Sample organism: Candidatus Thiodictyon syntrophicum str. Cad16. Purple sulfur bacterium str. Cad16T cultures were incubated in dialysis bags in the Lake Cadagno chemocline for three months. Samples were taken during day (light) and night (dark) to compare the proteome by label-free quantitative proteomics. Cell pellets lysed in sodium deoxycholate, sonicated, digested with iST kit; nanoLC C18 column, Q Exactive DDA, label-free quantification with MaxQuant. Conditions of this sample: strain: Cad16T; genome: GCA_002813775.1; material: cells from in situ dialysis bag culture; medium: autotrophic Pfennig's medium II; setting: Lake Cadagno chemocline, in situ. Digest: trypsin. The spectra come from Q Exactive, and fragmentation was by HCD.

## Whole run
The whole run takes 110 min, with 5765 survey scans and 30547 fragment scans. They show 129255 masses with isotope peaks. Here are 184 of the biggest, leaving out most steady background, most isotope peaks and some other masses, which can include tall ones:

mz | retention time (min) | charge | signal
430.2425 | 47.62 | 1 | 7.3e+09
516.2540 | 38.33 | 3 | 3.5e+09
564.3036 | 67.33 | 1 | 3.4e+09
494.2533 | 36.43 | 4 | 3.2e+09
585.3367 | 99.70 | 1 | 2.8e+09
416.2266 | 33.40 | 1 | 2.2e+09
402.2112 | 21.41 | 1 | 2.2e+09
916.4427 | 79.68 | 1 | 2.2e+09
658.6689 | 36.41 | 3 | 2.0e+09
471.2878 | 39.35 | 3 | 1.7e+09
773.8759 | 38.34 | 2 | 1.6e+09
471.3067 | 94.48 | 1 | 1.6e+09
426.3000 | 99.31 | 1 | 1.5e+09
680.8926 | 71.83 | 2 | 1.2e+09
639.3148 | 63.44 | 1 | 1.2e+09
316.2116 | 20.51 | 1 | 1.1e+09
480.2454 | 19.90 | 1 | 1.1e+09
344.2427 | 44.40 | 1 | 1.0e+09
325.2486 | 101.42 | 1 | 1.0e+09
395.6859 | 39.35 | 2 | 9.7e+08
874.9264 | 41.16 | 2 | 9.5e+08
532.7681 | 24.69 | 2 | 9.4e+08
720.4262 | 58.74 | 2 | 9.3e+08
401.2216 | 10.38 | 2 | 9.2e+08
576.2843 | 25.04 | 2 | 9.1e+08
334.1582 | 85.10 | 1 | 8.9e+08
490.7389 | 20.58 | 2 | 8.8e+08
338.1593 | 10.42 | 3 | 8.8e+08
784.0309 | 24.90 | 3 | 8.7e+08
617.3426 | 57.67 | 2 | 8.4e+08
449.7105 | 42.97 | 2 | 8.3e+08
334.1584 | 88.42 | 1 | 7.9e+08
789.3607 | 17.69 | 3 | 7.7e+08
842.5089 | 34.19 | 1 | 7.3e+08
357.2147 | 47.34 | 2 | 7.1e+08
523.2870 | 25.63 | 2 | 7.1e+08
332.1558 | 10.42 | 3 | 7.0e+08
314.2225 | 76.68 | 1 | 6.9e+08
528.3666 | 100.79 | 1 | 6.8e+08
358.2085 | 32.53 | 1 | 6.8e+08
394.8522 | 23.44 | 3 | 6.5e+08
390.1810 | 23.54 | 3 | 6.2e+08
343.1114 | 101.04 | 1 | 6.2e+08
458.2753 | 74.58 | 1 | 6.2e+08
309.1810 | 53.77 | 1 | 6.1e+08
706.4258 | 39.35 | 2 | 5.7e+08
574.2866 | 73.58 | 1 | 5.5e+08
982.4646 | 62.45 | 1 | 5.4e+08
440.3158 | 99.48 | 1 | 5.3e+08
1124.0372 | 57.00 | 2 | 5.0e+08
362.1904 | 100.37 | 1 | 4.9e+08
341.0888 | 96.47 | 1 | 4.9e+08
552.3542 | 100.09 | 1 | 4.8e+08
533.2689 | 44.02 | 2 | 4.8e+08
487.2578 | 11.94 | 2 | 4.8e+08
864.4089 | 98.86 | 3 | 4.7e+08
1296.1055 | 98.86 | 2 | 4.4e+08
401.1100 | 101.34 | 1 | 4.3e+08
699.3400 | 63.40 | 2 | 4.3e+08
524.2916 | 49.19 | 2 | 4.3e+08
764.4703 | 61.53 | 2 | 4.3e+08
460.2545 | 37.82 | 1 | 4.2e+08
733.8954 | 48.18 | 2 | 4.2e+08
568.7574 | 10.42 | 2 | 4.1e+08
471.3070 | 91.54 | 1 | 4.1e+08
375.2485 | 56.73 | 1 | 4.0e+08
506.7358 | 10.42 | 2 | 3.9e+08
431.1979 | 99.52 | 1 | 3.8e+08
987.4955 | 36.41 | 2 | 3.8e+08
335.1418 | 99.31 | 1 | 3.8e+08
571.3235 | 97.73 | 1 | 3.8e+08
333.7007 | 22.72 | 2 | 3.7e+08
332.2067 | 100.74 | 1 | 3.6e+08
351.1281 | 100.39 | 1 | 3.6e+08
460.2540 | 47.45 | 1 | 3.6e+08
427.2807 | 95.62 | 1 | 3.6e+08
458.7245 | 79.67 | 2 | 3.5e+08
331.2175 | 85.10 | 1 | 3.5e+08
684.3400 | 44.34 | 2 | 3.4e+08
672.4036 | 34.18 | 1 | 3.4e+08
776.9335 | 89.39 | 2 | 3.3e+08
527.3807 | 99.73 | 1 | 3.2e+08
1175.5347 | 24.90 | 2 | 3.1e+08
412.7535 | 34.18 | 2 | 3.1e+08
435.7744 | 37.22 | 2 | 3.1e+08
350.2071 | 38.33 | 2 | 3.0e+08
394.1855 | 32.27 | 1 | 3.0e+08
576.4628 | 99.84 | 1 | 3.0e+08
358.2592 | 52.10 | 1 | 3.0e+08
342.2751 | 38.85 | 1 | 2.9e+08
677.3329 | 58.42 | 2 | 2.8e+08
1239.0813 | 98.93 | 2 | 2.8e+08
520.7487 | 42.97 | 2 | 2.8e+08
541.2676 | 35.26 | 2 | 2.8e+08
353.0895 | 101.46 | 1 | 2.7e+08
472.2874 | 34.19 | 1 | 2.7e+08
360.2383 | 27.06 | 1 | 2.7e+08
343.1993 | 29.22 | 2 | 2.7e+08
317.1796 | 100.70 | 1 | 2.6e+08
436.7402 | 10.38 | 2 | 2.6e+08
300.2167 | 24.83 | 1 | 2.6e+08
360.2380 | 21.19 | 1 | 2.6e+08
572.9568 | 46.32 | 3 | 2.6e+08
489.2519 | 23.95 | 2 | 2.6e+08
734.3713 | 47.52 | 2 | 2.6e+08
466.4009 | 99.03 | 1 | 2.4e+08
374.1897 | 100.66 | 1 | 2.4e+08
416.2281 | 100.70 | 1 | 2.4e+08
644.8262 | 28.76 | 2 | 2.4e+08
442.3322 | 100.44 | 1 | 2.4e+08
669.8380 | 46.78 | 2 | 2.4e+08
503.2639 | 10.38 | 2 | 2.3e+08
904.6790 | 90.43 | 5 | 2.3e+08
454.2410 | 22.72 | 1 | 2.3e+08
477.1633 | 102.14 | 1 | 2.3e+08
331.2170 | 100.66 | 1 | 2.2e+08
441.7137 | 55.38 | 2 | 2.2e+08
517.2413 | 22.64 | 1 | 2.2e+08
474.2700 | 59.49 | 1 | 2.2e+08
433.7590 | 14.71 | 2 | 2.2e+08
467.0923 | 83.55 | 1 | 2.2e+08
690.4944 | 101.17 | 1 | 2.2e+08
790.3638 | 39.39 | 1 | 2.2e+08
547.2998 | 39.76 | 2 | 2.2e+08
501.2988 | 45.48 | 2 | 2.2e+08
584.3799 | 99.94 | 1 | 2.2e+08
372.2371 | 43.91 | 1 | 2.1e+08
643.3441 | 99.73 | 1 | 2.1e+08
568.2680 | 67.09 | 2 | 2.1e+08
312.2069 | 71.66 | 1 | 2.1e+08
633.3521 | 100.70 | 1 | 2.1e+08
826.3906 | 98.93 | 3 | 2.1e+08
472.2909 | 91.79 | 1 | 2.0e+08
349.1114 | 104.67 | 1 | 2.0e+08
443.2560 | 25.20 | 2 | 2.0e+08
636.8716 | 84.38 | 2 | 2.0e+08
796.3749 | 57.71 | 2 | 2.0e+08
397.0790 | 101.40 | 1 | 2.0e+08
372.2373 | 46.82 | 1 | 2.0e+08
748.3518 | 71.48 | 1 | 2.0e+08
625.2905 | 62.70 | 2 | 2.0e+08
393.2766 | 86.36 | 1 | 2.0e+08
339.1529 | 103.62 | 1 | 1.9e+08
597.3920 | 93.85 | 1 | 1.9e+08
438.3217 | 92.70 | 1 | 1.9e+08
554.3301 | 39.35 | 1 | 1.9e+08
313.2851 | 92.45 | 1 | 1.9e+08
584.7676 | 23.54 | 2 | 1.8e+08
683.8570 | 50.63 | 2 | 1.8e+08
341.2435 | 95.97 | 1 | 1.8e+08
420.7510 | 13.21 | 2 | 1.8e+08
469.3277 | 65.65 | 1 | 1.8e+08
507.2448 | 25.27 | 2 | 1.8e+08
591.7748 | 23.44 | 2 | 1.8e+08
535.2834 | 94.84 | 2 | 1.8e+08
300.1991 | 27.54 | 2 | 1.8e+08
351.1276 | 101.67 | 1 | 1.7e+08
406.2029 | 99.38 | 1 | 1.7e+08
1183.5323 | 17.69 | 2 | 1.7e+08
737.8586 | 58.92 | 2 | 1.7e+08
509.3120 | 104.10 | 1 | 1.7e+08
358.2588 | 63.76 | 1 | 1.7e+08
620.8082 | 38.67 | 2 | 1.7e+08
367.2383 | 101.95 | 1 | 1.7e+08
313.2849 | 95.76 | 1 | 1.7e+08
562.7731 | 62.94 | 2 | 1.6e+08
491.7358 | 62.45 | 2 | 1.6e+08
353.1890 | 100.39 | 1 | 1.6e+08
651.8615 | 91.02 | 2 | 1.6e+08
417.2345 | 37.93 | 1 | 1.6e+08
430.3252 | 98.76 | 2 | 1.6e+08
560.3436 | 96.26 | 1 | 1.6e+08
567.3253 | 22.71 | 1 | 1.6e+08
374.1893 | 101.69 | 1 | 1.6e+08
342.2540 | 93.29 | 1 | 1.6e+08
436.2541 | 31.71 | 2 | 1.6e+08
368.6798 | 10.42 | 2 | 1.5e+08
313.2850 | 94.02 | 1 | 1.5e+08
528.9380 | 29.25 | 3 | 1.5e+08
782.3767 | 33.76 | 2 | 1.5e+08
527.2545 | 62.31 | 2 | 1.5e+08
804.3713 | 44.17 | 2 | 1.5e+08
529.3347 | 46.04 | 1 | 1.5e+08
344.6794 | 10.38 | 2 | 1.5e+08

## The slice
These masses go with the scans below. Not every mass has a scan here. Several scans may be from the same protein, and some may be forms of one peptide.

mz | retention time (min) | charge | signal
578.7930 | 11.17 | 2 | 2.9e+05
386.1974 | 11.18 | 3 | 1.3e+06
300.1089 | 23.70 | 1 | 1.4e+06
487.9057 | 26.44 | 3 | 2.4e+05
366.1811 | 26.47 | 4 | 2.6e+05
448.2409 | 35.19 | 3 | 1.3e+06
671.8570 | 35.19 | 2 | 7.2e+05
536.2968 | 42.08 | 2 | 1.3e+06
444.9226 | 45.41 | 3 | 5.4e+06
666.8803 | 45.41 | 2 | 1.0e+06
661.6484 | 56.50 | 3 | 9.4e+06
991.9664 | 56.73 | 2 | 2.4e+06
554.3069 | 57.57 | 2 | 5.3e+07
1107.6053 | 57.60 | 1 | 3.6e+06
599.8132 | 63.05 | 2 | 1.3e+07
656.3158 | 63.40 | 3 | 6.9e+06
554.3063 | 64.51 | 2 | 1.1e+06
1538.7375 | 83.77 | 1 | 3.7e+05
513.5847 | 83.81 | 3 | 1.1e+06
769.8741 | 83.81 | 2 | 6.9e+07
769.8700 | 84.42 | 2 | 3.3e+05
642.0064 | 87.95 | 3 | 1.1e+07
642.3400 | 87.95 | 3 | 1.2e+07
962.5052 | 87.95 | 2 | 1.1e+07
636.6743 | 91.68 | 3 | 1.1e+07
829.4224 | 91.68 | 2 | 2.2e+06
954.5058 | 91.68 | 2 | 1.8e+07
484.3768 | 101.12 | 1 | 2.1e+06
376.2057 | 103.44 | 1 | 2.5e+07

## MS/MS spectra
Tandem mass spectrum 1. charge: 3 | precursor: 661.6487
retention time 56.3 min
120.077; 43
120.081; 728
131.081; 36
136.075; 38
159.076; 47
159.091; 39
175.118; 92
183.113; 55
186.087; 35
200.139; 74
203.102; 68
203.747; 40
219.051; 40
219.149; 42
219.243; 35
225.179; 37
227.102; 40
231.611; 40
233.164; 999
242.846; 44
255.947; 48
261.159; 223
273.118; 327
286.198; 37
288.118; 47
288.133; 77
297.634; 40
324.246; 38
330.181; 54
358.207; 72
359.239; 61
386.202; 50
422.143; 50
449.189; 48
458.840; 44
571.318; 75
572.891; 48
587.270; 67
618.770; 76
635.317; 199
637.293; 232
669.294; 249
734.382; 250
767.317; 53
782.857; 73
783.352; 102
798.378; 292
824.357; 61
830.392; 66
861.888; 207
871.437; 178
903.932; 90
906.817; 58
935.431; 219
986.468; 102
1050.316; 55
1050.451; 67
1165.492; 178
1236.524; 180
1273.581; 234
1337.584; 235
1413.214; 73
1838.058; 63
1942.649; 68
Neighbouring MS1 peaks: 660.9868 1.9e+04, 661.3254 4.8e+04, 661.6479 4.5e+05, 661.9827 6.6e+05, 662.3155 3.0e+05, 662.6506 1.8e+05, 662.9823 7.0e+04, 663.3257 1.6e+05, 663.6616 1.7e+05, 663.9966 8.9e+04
Sequences that fit:
* IFSANITADDHYEM[Oxidation]LAR (very high)
Interpreted peaks:
233.164: a2
120.081: imm(F)
273.118: internal SAN
798.378: y6
734.382: y6-CH4SO
669.294: y11++
1337.584: y11
1273.581: y11-CH4SO
637.293: y11-CH4SO++
261.159: b2
935.431: y7
861.888: y15++
635.317: y5
1236.524: y10
871.437: y7-CH4SO
1165.492: y9
783.352: y13++ isotope
986.468: y8-CH4SO
175.118: y1
618.770: y10++
571.318: y5-CH4SO
782.857: y13++
1050.451: y8
359.239: y3
330.181: b3-H2O
386.202: internal SANI
159.076: internal SA
288.118: internal TAD
136.075: imm(Y)
131.081: internal SA-CO
186.087: internal AN

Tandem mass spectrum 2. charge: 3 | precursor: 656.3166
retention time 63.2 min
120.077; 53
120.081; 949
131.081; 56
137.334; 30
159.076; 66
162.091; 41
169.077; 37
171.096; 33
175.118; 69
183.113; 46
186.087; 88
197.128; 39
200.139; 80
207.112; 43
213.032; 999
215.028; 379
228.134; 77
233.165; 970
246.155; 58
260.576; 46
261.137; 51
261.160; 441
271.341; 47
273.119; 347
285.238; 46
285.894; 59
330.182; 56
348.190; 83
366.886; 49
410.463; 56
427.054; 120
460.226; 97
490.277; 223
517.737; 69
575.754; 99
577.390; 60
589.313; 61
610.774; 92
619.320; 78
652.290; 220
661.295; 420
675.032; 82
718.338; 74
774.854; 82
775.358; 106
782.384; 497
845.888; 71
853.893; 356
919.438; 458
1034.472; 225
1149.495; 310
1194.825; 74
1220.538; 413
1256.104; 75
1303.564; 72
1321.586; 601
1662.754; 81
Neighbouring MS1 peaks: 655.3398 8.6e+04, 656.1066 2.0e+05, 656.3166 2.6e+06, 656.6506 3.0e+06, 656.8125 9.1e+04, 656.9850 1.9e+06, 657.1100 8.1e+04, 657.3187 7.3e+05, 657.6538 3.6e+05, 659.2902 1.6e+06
Compared with scan 1, the neutral mass is about 16.00 Da lighter. Shared peaks include that scan's b2 and y1. Moved by the same mass: scan 1's y5 to 619.320, y6 to 782.384, y7 to 919.438, y8 to 1034.472, y9 to 1149.495.
Sequences that fit:
* IFSANITADDHYEMLAR (very high)
Interpreted peaks:
233.165: a2
120.081: imm(F)
1321.586: y11
782.384: y6
919.438: y7
261.160: b2
661.295: y11++
1220.538: y10
853.893: y15++
273.119: internal SAN
1149.495: y9
1034.472: y8
490.277: y4
652.290: y11-H2O++
775.358: y13++ isotope
460.226: y7++
610.774: y10++
186.087: internal AN
348.190: b3
774.854: y13++
200.139: internal NI-CO
619.320: y5
228.134: internal NI
1303.564: y11-H2O
175.118: y1
517.737: y8++
159.076: internal SA
246.155: y2
131.081: internal SA-CO
330.182: b3-H2O

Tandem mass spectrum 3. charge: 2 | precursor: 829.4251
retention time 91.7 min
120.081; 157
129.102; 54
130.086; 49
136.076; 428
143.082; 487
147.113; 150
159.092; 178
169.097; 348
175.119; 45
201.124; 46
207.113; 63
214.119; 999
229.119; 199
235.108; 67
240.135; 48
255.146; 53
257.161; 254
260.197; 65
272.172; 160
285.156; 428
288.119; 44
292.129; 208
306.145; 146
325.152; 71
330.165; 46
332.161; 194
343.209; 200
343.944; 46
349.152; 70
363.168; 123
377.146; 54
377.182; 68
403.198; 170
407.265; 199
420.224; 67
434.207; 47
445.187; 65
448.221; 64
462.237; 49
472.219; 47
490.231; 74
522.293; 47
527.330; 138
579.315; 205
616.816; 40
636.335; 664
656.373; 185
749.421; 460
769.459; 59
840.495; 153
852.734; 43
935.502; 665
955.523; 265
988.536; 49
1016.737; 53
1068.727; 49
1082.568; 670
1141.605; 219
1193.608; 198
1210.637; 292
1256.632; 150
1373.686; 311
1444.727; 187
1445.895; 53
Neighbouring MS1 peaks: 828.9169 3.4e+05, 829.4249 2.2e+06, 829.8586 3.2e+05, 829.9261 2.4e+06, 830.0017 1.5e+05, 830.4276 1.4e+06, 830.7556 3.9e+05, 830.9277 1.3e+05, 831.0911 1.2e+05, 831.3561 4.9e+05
Sequences that fit:
* AAAAYQFWLGGDFIK (very high)
Interpreted peaks:
214.119: b3
1082.568: y9
935.502: y8
636.335: y6
143.082: b2
749.421: y7
285.156: b4
136.076: imm(Y)
1373.686: y11
1210.637: y10
257.161: a4
292.129: internal YQ
579.315: y5
407.265: y3
1193.608: y10-NH3
1444.727: y12
159.092: imm(W)
120.081: imm(F)
147.113: y1
306.145: internal AAY
363.168: internal AYQ
377.182: internal AAAY
235.108: internal AY
420.224: a5
260.197: y2
448.221: b5
207.113: internal AY-CO
129.102: y1-H2O
377.146: internal GGDF
130.086: y1-NH3
522.293: y4
434.207: internal AAYQ

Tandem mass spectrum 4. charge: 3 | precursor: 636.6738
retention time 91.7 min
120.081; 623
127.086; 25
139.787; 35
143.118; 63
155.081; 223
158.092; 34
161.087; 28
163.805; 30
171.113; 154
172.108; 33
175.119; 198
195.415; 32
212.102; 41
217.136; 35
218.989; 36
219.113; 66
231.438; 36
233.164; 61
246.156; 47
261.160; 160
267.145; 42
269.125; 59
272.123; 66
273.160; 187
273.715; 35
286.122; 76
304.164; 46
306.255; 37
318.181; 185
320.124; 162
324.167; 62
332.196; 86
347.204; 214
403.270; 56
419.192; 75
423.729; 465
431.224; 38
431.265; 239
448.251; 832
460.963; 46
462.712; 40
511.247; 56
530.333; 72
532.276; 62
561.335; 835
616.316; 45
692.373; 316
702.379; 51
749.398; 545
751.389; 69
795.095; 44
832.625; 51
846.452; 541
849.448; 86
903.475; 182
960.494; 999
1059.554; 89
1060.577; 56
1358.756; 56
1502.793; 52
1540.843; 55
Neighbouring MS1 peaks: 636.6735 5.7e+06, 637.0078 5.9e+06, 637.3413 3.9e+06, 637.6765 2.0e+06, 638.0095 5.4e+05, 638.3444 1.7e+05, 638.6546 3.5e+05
Sequences that fit:
* VAFLVDGFVGGPGMITTAR (very high)
Interpreted peaks:
960.494: y10
561.335: y5
448.251: y4
120.081: imm(F)
749.398: y7
846.452: y8
423.729: y8++
692.373: y6
431.265: b4
155.081: internal GP
347.204: y3
175.119: y1
318.181: b3
903.475: y9
320.124: internal DGF
261.160: internal FL
171.113: b2
1059.554: y11
849.448: b8
332.196: internal AFL
286.122: internal PGM
419.192: internal VDGF
530.333: b5
219.113: internal AF
272.123: internal VDG
143.118: a2
233.164: internal FL-CO
269.125: internal GGPG
403.270: a4
702.379: b7
246.156: y2
304.164: internal GFV
212.102: internal GGP
431.224: y4-NH3
158.092: y1-NH3
127.086: internal GP-CO

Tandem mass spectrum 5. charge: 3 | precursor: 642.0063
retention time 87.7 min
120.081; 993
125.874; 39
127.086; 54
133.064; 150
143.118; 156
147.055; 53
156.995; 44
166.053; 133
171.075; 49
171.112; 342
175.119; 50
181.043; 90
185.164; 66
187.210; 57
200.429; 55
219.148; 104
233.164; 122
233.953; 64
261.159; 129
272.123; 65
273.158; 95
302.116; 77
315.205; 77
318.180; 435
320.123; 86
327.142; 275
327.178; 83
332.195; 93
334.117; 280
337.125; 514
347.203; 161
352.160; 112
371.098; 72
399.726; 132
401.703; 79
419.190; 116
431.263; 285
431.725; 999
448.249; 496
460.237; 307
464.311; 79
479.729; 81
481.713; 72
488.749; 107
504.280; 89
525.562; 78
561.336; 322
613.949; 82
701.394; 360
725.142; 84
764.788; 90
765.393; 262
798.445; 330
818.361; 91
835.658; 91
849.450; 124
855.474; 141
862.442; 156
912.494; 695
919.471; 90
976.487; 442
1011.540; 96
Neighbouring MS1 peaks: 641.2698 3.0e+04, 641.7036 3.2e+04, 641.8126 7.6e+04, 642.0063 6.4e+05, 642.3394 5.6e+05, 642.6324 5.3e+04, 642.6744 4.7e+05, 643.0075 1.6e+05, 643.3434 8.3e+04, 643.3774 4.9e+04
Relative to scan 4, this peptide measures about 16.00 Da heavier. The peaks in common include scan 4's b2, b3, b4, b8, y1, y3, y4 and y5. Moved by the same mass, divided by the ion's charge: scan 4's y7 to 765.393, y8 to 862.442, y8++ to 431.725, y9 to 919.471, y10 to 976.487.
Sequences that fit:
* VAFLVDGFVGGPGM[Oxidation]ITTAR (very high)
Interpreted peaks:
431.725: y8++
120.081: imm(F)
912.494: y10-CH4SO
448.249: y4
976.487: y10
318.180: b3
701.394: y7-CH4SO
171.112: b2
798.445: y8-CH4SO
561.336: y5
460.237: y9++
431.263: b4
765.393: y7
347.203: y3
143.118: a2
862.442: y8
399.726: y8-CH4SO++
261.159: internal FL
849.450: b8
233.164: internal FL-CO
419.190: internal VDGF
488.749: y10++
332.195: internal AFL
919.471: y9
320.123: internal DGF
302.116: internal PGM[Oxidation]
272.123: internal VDG
175.119: y1

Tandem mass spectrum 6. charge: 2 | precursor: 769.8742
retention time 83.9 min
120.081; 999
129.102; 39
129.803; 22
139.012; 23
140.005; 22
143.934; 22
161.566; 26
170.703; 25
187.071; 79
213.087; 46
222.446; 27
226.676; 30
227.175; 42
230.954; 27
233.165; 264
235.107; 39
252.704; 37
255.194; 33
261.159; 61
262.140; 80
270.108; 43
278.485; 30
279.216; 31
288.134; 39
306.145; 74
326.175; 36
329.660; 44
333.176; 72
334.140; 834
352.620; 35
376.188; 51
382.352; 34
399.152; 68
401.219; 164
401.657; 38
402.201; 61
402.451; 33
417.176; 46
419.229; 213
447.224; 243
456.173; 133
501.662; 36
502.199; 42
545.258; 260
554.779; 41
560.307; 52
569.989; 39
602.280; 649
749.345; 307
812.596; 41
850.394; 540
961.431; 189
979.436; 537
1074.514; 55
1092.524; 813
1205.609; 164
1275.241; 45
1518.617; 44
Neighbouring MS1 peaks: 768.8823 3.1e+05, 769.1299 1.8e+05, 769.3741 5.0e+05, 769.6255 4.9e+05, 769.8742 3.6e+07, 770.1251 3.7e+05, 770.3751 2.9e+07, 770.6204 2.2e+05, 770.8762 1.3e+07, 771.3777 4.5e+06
Sequences that fit:
* ADFILETFGPDADK (very high)
Interpreted peaks:
120.081: imm(F)
334.140: b3
1092.524: y10
602.280: y6
850.394: y8
979.436: y9
749.345: y7
233.165: internal FI-CO
545.258: y5
447.224: b4
419.229: a4
961.431: y9-H2O
1205.609: y11
262.140: y2
187.071: b2
306.145: a3
333.176: y3
399.152: internal PDAD
261.159: internal FI
1074.514: y10-H2O
560.307: b5
376.188: internal DFI
417.176: internal FGPD
213.087: internal PD
270.108: internal GPD
227.175: internal IL
129.102: y1-H2O

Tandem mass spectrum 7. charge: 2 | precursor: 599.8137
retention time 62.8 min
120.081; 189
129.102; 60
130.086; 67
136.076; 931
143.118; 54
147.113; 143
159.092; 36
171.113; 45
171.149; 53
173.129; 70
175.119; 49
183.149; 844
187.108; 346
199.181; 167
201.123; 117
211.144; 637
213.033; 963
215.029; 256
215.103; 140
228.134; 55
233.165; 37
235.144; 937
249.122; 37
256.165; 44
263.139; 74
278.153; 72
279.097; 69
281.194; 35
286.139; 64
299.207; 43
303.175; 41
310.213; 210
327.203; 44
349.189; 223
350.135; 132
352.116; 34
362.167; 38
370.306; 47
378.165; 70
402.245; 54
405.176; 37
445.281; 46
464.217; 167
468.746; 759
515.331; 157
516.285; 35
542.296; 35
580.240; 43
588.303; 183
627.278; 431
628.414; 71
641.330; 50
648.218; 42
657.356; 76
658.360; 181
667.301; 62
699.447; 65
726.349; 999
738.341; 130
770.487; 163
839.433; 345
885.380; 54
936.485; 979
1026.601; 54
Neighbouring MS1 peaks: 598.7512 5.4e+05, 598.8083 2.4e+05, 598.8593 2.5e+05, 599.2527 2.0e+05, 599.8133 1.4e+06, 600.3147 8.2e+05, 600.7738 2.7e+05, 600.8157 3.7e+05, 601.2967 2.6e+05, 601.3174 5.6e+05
Sequences that fit:
* VYPLVYDAMK (very high)
Interpreted peaks:
726.349: y6
936.485: y8
235.144: a2
136.076: imm(Y)
183.149: internal PL-CO
468.746: y8++
211.144: internal PL
627.278: y5
839.433: y7
349.189: y3
310.213: internal PLV
588.303: internal PLVYD
464.217: y4
147.113: y1
350.135: internal YDA
263.139: b2
278.153: y2
378.165: internal VYD
279.097: internal YD
130.086: y1-NH3
129.102: y1-H2O

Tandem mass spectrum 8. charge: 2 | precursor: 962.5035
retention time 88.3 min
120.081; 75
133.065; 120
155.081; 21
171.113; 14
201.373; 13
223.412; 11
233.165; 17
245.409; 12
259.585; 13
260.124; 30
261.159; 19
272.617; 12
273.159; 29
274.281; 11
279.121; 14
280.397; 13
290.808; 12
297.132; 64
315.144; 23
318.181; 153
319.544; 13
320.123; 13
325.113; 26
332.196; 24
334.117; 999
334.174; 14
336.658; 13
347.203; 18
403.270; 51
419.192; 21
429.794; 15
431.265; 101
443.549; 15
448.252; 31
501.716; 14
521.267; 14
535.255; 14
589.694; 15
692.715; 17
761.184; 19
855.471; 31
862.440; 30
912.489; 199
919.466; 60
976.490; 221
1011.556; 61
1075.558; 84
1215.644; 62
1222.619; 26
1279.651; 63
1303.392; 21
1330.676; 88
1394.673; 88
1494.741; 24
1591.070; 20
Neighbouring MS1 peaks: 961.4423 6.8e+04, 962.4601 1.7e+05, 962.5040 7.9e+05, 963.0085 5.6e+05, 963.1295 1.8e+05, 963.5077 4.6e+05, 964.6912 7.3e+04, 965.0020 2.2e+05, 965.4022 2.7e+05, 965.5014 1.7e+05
Same neutral mass as scan 5, at another charge. Recurring here: scan 5's b2, b3, b4, y3, y4, y8, y9 and y10.
Sequences that fit:
* VAFLVDGFVGGPGM[Oxidation]ITTAR (very high)
Interpreted peaks:
976.490: y10
912.489: y10-CH4SO
318.181: b3
431.265: b4
1394.673: y14
1330.676: y14-CH4SO
1075.558: y11
120.081: imm(F)
1279.651: y13
1215.644: y13-CH4SO
1011.556: y11-CH4SO
919.466: y9
403.270: a4
448.252: y4
855.471: y9-CH4SO
862.440: y8
1222.619: y12
332.196: internal AFL
419.192: internal VDGF
347.203: y3
171.113: b2
320.123: internal DGF

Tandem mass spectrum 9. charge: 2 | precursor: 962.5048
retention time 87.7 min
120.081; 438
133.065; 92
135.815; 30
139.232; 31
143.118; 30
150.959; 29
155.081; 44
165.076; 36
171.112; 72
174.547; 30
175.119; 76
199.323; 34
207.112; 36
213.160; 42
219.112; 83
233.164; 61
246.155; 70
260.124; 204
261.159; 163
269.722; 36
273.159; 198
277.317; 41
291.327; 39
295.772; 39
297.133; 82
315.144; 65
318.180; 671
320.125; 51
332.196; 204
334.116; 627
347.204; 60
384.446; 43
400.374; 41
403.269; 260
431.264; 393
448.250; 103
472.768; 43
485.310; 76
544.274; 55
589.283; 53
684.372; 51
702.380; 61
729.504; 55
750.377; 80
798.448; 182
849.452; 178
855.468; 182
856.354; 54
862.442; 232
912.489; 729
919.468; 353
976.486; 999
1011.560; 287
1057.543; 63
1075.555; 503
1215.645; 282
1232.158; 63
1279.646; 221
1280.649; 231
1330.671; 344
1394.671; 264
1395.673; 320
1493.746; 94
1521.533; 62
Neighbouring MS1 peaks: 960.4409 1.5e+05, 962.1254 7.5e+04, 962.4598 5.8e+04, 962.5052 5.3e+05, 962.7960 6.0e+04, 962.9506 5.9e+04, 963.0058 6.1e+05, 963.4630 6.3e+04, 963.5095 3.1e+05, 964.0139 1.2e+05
The same neutral mass as scan 5, in a different charge state and at about the same time. The peaks in common include scan 5's b4, b8, y1, y3, y4, y8, y9 and y10.
Sequences that fit:
* VAFLVDGFVGGPGM[Oxidation]ITTAR (very high)
Interpreted peaks:
976.486: y10
912.489: y10-CH4SO
318.180: b3
1075.555: y11
120.081: imm(F)
431.264: b4
919.468: y9
1330.671: y14-CH4SO
1395.673: y14 isotope
1011.560: y11-CH4SO
1215.645: y13-CH4SO
1394.671: y14
403.269: a4
862.442: y8
1280.649: y13 isotope
1279.646: y13
332.196: internal AFL
798.448: y8-CH4SO
855.468: y9-CH4SO
849.452: b8
261.159: internal FL
448.250: y4
1493.746: y15
219.112: internal AF
175.119: y1
171.112: b2
246.155: y2
1057.543: y11-H2O
702.380: b7
233.164: internal FL-CO
347.204: y3
684.372: b7-H2O
320.125: internal DGF
155.081: internal GP
213.160: internal LV
143.118: a2

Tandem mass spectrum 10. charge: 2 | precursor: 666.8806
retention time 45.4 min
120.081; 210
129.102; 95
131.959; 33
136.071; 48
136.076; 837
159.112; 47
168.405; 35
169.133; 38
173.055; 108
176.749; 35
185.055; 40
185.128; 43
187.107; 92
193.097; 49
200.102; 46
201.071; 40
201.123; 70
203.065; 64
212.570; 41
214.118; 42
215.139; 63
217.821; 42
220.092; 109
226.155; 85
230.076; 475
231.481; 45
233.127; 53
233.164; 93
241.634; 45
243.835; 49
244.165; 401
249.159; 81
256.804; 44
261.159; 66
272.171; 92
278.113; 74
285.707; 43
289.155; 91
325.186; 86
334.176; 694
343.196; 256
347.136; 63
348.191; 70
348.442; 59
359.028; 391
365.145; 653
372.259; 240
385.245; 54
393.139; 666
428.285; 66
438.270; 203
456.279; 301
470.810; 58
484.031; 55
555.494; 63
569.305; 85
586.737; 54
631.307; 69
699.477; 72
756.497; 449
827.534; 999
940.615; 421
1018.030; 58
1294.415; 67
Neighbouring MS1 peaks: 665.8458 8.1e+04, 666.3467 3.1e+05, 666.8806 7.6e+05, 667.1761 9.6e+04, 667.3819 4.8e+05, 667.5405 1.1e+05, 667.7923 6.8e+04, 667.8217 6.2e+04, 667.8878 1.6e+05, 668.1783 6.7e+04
Sequences that fit:
* DGGYIAGTIIKPK (very high)
Interpreted peaks:
827.534: y8
136.076: imm(Y)
334.176: internal GYI
393.139: b4
365.145: a4
230.076: b3
756.497: y7
940.615: y9
244.165: y2
343.196: internal IAGT
372.259: y3
173.055: b2
129.102: y1-H2O
226.155: y2-H2O
278.113: internal GGY
699.477: y6
348.191: internal YIA
215.139: internal TI
470.810: y9++
385.245: internal GTII
185.128: internal IA

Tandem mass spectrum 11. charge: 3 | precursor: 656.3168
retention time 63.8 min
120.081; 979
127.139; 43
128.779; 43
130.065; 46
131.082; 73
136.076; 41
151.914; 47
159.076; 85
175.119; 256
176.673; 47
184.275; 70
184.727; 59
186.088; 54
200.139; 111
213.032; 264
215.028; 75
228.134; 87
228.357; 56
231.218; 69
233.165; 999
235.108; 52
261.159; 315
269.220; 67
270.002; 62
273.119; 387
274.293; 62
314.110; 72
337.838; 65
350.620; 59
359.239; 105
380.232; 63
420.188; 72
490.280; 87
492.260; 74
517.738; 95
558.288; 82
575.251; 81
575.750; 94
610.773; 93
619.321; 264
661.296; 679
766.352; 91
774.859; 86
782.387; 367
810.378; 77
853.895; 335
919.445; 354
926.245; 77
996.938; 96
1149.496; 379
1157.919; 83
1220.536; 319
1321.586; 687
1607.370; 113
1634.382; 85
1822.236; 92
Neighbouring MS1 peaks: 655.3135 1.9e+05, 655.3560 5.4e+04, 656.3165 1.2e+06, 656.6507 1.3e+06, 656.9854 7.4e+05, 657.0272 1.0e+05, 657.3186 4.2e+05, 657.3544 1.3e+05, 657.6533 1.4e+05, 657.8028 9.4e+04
Same precursor as scan 2. Shared peaks include scan 2's y8++, y9, y10, y10++, y11, y11++, y13++ and y15++.
Sequences that fit:
* IFSANITADDHYEMLAR (very high)
Interpreted peaks:
233.165: a2
120.081: imm(F)
1321.586: y11
661.296: y11++
273.119: internal SAN
1149.496: y9
782.387: y6
919.445: y7
853.895: y15++
1220.536: y10
261.159: b2
619.321: y5
175.119: y1
200.139: internal NI-CO
359.239: y3
517.738: y8++
575.750: y9++ isotope
610.773: y10++
766.352: y13-NH3++
490.280: y4
228.134: internal NI
774.859: y13++
159.076: internal SA
575.251: y9++
810.378: y14++
131.082: internal SA-CO
420.188: internal FSAN
186.088: internal AN
235.108: internal FS
136.076: imm(Y)

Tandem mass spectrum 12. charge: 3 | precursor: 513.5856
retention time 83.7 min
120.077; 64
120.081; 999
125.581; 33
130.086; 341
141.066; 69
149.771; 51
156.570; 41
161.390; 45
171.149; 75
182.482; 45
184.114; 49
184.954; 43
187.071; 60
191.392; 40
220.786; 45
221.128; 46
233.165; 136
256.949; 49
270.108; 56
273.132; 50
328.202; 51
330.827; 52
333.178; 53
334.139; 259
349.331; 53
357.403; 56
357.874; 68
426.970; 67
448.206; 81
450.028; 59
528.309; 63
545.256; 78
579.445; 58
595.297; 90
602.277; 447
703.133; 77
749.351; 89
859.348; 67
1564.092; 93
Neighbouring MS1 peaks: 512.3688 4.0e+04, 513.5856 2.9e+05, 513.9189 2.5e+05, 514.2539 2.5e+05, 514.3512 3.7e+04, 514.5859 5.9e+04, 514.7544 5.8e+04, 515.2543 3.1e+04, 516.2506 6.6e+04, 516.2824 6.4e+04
The same neutral mass as scan 6, in a different charge state and at about the same time. Shared peaks include that scan's b2, b3, y3, y5, y6 and y7.
Sequences that fit:
* ADFILETFGPDADK (very high)
Interpreted peaks:
120.081: imm(F)
602.277: y6
130.086: y1-NH3
334.139: b3
749.351: y7
448.206: y4
545.256: y5
187.071: b2
270.108: internal GPD
333.178: y3
273.132: y5++

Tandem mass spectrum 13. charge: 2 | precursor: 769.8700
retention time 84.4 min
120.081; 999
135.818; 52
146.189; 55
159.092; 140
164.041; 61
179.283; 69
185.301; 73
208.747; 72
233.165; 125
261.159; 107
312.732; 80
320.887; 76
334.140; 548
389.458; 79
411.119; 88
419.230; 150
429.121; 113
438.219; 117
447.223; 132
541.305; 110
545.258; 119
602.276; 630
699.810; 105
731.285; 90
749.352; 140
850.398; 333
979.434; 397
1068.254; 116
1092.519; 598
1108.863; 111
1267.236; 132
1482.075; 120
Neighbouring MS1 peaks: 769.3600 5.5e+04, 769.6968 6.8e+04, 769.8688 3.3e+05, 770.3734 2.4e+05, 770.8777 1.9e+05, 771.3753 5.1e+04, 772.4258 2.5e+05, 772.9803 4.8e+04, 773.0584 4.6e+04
Same precursor as scan 6. Shared peaks include scan 6's b3, b4, y5, y6, y7, y8, y9 and y10.
Sequences that fit:
* ADFILETFGPDADK (very high)
Interpreted peaks:
120.081: imm(F)
602.276: y6
1092.519: y10
334.140: b3
979.434: y9
850.398: y8
419.230: a4
749.352: y7
447.223: b4
233.165: internal FI-CO
545.258: y5
261.159: internal FI

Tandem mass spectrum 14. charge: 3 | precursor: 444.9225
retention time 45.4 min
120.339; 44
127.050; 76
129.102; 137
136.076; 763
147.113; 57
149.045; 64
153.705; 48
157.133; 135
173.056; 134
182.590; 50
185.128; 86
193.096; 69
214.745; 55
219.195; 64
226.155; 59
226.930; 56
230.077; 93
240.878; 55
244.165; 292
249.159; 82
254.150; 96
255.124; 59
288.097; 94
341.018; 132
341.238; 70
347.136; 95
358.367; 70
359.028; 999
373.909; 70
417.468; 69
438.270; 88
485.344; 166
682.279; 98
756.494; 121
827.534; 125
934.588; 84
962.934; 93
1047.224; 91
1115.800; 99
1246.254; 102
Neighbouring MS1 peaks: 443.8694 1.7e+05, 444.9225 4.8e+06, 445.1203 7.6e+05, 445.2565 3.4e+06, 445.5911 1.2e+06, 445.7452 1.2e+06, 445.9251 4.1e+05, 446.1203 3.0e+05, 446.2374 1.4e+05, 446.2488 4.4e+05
Same neutral mass as scan 10, in a different charge state and at about the same time. Shared peaks include scan 10's b2, b3, y2, y7 and y8.
Sequences that fit:
* DGGYIAGTIIKPK (very high)
Interpreted peaks:
136.076: imm(Y)
244.165: y2
485.344: y4
129.102: y1-H2O
173.056: b2
827.534: y8
756.494: y7
230.077: b3
341.238: y6-H2O++
226.155: y2-H2O
147.113: y1

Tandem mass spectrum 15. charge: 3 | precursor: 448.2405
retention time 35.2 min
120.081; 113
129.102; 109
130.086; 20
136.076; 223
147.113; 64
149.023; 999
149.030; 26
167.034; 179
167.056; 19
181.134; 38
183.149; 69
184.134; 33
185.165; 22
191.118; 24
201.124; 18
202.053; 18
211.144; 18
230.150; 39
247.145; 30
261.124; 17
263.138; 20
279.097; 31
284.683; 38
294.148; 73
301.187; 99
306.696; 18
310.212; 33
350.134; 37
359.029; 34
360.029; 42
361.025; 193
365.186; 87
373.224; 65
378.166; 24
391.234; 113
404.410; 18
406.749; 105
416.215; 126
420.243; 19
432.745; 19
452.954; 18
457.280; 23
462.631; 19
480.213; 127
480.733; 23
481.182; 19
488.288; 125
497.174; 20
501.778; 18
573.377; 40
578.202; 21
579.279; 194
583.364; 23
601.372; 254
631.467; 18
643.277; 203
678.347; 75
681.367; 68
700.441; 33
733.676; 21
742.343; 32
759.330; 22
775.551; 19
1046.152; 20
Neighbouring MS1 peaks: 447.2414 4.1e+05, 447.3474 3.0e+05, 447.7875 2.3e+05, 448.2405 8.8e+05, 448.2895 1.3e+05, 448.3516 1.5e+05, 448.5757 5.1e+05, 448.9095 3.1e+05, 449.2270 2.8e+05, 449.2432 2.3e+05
Sequences that fit:
* KVYPLVYDAM[Oxidation]K (very high)
Interpreted peaks:
601.372: b5
136.076: imm(Y)
643.277: y5
579.279: y5-CH4SO
480.213: y4
416.215: y4-CH4SO
488.288: b4
391.234: b3
129.102: y1-H2O
301.187: b5++
365.186: y3
678.347: y6-CH4SO
294.148: y2
373.224: b3-H2O
147.113: y1
573.377: a5
230.150: y2-CH4SO
350.134: internal YDA
310.212: internal PLV
700.441: b6
742.343: y6
378.166: internal VYD
583.364: b5-H2O
497.174: internal YDAM[Oxidation]
130.086: y1-NH3
211.144: b2-NH3

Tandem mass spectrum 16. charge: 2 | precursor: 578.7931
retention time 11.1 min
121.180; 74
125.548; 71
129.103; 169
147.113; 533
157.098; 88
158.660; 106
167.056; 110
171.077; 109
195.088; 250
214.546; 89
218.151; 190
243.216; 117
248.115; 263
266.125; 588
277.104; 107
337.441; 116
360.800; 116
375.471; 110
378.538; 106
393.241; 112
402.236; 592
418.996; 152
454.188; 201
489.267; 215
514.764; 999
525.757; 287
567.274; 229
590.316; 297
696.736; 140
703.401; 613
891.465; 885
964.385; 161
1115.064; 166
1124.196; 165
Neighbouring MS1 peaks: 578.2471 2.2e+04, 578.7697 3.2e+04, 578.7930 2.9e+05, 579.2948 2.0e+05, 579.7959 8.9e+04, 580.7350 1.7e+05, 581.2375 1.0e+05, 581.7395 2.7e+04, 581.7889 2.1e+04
Sequences that fit:
* AGHGMITSPSAK (very high)
Interpreted peaks:
514.764: y10++
891.465: y9
703.401: y7
402.236: y4
266.125: b3
147.113: y1
590.316: y6
248.115: b3-H2O
195.088: internal GH
567.274: b6
489.267: y5
454.188: b5
218.151: y2
129.103: y1-H2O

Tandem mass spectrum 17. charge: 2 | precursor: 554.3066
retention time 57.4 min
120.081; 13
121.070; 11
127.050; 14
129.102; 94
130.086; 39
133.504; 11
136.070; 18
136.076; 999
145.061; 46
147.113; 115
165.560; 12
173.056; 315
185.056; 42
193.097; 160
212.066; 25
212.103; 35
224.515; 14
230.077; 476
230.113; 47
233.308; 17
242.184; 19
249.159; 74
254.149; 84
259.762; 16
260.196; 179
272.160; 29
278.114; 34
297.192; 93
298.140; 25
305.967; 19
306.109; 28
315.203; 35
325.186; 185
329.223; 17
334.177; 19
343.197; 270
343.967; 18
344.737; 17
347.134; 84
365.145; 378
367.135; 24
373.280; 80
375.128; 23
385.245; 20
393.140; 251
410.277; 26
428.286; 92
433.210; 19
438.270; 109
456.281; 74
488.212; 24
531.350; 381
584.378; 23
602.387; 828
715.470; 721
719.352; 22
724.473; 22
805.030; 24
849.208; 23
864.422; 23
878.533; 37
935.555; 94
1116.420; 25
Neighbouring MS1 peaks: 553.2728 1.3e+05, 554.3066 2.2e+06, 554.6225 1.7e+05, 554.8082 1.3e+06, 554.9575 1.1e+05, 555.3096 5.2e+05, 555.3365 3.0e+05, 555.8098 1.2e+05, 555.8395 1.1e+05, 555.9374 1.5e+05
Relative to scan 14, this peptide measures about 225.15 Da lighter. The peaks in common include scan 14's b2, b3 and y1. Moved by the same mass: that scan's y4 to 260.196 (y2 here), y7 to 531.350 (y5 here), y8 to 602.387 (y6 here).
Sequences that fit:
* DGGYIAGTIIK (very high)
Interpreted peaks:
136.076: imm(Y)
602.387: y6
715.470: y7
230.077: b3
531.350: y5
365.145: a4
173.056: b2
343.197: internal IAGT
393.140: b4
260.196: y2
147.113: y1
935.555: y9
129.102: y1-H2O
254.149: internal GTI-H2O
373.280: y3
230.113: internal AGT
145.061: a2
130.086: y1-NH3
878.533: y8
212.103: internal AGT-H2O
278.114: internal GGY
272.160: internal GTI
212.066: b3-H2O
488.212: b5-H2O
584.378: y6-H2O
375.128: b4-H2O
385.245: internal GTII
334.177: internal GYI
242.184: y2-H2O

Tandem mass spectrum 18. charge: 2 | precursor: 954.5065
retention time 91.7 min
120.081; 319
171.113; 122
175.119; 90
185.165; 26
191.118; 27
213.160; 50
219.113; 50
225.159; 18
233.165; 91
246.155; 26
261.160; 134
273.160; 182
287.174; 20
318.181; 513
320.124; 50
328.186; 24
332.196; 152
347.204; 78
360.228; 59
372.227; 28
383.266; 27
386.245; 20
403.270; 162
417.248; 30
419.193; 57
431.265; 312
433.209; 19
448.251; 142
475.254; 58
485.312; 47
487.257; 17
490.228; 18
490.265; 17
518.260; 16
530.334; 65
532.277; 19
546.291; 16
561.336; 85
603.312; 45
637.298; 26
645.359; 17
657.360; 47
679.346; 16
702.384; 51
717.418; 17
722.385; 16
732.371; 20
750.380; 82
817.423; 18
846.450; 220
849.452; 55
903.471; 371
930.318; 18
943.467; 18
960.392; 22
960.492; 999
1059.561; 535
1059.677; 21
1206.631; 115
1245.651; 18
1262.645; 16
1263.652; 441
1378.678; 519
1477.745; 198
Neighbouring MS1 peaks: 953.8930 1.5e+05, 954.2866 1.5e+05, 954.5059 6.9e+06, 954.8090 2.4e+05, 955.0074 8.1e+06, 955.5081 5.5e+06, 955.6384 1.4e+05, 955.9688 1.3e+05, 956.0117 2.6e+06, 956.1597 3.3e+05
The same neutral mass as scan 4, at another charge and at about the same time. The peaks in common include scan 4's y2, y3, y4, y5, y8, y9, y10 and y11.
Sequences that fit:
* VAFLVDGFVGGPGMITTAR (very high)
Interpreted peaks:
960.492: y10
1059.561: y11
1378.678: y14
318.181: b3
1263.652: y13
903.471: y9
120.081: imm(F)
431.265: b4
846.450: y8
1477.745: y15
403.270: a4
332.196: internal AFL
448.251: y4
261.160: internal FL
171.113: b2
1206.631: y12
233.165: internal FL-CO
175.119: y1
561.336: y5
347.204: y3
530.334: b5
360.228: internal FLV
475.254: internal FLVD
419.193: internal VDGF
849.452: b8
702.384: b7
219.113: internal AF
320.124: internal DGF
213.160: internal LV
191.118: internal AF-CO
246.155: y2
185.165: internal LV-CO
328.186: internal LVD
732.371: y7-NH3
1245.651: y13-H2O
943.467: y10-NH3
645.359: b6

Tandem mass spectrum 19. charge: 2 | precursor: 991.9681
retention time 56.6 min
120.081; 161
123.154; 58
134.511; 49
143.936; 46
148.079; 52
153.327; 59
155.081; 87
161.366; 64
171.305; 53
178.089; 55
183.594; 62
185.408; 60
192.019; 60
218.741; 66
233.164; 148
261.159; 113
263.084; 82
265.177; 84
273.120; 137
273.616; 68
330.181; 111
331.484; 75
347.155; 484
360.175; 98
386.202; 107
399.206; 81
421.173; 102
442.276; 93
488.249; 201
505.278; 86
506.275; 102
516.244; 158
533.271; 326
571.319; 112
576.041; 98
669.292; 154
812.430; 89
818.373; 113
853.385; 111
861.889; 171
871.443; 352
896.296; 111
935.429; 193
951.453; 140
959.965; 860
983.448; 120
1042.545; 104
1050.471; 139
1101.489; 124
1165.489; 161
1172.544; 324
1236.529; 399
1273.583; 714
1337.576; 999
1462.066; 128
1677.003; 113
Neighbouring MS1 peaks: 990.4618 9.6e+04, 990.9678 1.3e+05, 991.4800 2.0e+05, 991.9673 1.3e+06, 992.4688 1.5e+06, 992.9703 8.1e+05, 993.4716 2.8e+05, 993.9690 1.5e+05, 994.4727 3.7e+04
Same neutral mass as scan 1, in a different charge state and at about the same time. Recurring here: scan 1's b2, y8, y9, y10, y11, y11++ and y15++.
Sequences that fit:
* IFSANITADDHYEM[Oxidation]LAR (very high)
Interpreted peaks:
1337.576: y11
959.965: precursor-CH4SO++
1273.583: y11-CH4SO
1236.529: y10
871.443: y7-CH4SO
533.271: b5
861.889: y15++
120.081: imm(F)
1165.489: y9
516.244: b5-NH3
669.292: y11++
233.164: a2
1050.471: y8
273.120: internal SAN
1101.489: y9-CH4SO
983.448: precursor-NH3++
818.373: y14++
261.159: b2
571.319: y5-CH4SO
330.181: b3-H2O
386.202: internal SANI
506.275: y4
442.276: y4-CH4SO
505.278: a5

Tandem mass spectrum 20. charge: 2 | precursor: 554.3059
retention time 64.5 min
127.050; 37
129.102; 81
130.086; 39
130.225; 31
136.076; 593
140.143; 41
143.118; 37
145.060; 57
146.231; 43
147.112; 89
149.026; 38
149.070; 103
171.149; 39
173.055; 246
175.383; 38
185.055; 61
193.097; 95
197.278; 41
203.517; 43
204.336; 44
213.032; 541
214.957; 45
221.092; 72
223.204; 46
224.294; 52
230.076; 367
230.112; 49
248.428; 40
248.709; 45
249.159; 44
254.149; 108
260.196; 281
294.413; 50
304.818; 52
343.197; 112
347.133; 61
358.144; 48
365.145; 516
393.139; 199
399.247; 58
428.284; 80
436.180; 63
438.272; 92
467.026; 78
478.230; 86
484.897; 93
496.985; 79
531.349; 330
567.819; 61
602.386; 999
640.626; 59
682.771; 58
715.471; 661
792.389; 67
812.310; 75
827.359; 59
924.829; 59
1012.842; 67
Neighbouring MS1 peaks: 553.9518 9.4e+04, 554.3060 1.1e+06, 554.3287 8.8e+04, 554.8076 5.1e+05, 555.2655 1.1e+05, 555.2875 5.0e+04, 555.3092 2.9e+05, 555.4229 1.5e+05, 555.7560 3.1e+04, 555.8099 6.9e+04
Same precursor as scan 17, but 7 min later. The peaks in common include scan 17's b2, b3, b4, y1, y2, y5, y6 and y7.
Sequences that fit:
* DGGYIAGTIIK (very high)
Interpreted peaks:
602.386: y6
715.471: y7
136.076: imm(Y)
365.145: a4
230.076: b3
531.349: y5
260.196: y2
173.055: b2
393.139: b4
343.197: internal IAGT
193.097: internal GY-CO
147.112: y1
129.102: y1-H2O
221.092: internal GY
145.060: a2
230.112: internal AGT
130.086: y1-NH3

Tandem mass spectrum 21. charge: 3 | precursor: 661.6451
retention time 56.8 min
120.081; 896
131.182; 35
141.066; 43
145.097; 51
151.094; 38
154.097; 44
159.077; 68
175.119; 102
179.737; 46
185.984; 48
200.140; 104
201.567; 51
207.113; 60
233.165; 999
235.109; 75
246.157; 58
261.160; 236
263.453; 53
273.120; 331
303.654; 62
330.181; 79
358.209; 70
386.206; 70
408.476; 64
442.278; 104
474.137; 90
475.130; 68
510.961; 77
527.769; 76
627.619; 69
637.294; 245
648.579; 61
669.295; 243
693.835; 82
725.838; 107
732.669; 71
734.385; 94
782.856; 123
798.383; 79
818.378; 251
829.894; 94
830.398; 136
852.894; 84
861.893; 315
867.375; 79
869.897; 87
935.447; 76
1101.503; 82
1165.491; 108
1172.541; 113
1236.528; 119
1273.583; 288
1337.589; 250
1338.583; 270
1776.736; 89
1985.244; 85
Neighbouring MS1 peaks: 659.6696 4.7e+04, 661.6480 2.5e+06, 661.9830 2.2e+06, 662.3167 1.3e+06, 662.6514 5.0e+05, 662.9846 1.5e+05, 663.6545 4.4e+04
Same neutral mass as scan 19, in a different charge state and at about the same time. Recurring here: that scan's b2, y9, y10, y11, y11++, y14++ and y15++.
Sequences that fit:
* IFSANITADDHYEM[Oxidation]LAR (very high)
Interpreted peaks:
233.165: a2
120.081: imm(F)
273.120: internal SAN
861.893: y15++
1273.583: y11-CH4SO
1338.583: y11 isotope
818.378: y14++
1337.589: y11
637.294: y11-CH4SO++
669.295: y11++
261.160: b2
830.398: y15-CH4SO++ isotope
782.856: y13++
1236.528: y10
1172.541: y10-CH4SO
1165.491: y9
725.838: y12++
442.278: y4-CH4SO
175.119: y1
734.385: y6-CH4SO
829.894: y15-CH4SO++
852.894: y15-H2O++
1101.503: y9-CH4SO
693.835: y12-CH4SO++
798.383: y6
330.181: b3-H2O
935.447: y7
235.109: internal FS
386.206: internal SANI
159.077: internal SA
207.113: internal FS-CO
246.157: y2
141.066: internal SA-H2O

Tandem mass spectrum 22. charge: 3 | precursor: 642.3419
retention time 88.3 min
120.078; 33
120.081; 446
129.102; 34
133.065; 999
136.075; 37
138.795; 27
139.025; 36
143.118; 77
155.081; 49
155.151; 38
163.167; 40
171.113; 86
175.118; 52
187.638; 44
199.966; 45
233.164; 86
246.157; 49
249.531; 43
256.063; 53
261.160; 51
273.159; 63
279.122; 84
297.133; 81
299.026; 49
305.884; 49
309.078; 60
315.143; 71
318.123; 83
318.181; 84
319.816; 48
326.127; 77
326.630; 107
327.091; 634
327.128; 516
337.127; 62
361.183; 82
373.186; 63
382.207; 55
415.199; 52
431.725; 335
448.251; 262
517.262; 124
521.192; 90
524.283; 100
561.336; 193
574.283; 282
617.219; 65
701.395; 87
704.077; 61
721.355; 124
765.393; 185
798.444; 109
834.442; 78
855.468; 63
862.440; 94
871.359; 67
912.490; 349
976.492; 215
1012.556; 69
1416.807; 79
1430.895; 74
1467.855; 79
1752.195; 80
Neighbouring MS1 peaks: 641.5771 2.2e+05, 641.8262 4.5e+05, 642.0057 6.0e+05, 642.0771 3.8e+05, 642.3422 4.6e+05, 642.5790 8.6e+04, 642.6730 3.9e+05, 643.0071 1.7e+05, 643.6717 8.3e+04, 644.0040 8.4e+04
Sequences that fit:
* VAFLVDGFVGGPGM[Oxidation]ITTAR picked at isotope +1 (very high)
Interpreted peaks:
120.081: imm(F)
912.490: y10-CH4SO
431.725: y8++
448.251: y4
976.492: y10
561.336: y5
765.393: y7
798.444: y8-CH4SO
862.440: y8
701.395: y7-CH4SO
171.113: b2
318.181: b3
143.118: a2
855.468: y9-CH4SO
175.118: y1
415.199: internal PGM[Oxidation]I
246.157: y2

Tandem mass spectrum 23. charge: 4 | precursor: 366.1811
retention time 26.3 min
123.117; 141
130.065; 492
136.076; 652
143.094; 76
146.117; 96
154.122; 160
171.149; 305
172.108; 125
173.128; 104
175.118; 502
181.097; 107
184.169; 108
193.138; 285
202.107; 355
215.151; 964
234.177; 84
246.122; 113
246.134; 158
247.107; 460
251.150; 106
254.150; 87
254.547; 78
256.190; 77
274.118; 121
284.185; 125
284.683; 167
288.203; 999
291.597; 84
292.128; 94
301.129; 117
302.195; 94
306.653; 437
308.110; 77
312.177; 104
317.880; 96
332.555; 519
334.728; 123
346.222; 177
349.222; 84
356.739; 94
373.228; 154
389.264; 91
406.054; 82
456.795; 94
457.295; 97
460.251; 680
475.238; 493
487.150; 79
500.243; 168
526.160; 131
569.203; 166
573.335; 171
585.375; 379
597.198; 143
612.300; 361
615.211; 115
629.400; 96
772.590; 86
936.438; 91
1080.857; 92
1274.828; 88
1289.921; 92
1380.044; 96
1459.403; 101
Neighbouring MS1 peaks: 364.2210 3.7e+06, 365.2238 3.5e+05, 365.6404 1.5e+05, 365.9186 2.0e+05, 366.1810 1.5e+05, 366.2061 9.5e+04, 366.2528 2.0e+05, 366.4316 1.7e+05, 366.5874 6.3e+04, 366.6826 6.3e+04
Sequences that fit:
* QYPGQYLHYHR (very high)
Interpreted peaks:
136.076: imm(Y)
175.118: y1
475.238: y3
306.653: y4++
612.300: y4
500.243: y7-NH3++
274.118: b2-H2O
312.177: y2
292.128: b2

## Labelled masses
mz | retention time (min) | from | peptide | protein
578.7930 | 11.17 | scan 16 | AGHGMITSPSAK | cbbM
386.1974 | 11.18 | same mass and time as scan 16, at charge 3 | AGHGMITSPSAK | cbbM
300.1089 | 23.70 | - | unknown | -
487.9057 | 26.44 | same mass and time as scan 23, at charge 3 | QYPGQYLHYHR | cbbM
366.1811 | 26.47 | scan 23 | QYPGQYLHYHR | cbbM
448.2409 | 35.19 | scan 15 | KVYPLVYDAM[Oxidation]K | cbbM
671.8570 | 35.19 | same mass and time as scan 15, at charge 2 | KVYPLVYDAM[Oxidation]K | cbbM
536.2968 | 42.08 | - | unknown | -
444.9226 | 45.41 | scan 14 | DGGYIAGTIIKPK | cbbM
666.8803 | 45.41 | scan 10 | DGGYIAGTIIKPK | cbbM
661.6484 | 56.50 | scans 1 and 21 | IFSANITADDHYEM[Oxidation]LAR | cbbM
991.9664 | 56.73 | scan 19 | IFSANITADDHYEM[Oxidation]LAR | cbbM
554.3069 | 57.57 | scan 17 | DGGYIAGTIIK | cbbM
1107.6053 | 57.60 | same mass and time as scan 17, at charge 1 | DGGYIAGTIIK | cbbM
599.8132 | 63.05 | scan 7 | VYPLVYDAMK | cbbM
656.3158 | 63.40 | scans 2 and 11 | IFSANITADDHYEMLAR | cbbM
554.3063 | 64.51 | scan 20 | DGGYIAGTIIK | cbbM
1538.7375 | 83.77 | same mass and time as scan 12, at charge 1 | ADFILETFGPDADK | cbbM
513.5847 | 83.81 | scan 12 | ADFILETFGPDADK | cbbM
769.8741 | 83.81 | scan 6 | ADFILETFGPDADK | cbbM
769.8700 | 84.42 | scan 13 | ADFILETFGPDADK | cbbM
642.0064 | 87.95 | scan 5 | VAFLVDGFVGGPGM[Oxidation]ITTAR | cbbM
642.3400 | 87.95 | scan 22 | VAFLVDGFVGGPGM[Oxidation]ITTAR picked at isotope +1 | cbbM
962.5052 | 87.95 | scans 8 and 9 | VAFLVDGFVGGPGM[Oxidation]ITTAR | cbbM
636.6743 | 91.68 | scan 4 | VAFLVDGFVGGPGMITTAR | cbbM
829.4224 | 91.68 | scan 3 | AAAAYQFWLGGDFIK | cbbM
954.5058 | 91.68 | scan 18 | VAFLVDGFVGGPGMITTAR | cbbM
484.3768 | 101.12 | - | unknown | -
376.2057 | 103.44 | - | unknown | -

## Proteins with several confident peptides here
- Scans 1, 2, 3, 4, 5, 6, 7, 8, 9, 10, 11, 12, 13, 14, 15, 16, 17, 18, 19, 20, 21, 22 and 23: 10 peptides of Ribulose bisphosphate carboxylase (cbbM, H9ZYN0, Candidatus Thiodictyon). These scans cover residues 158-170, 179-193, 208-218, 229-278 and 280-302 of its 464 residues.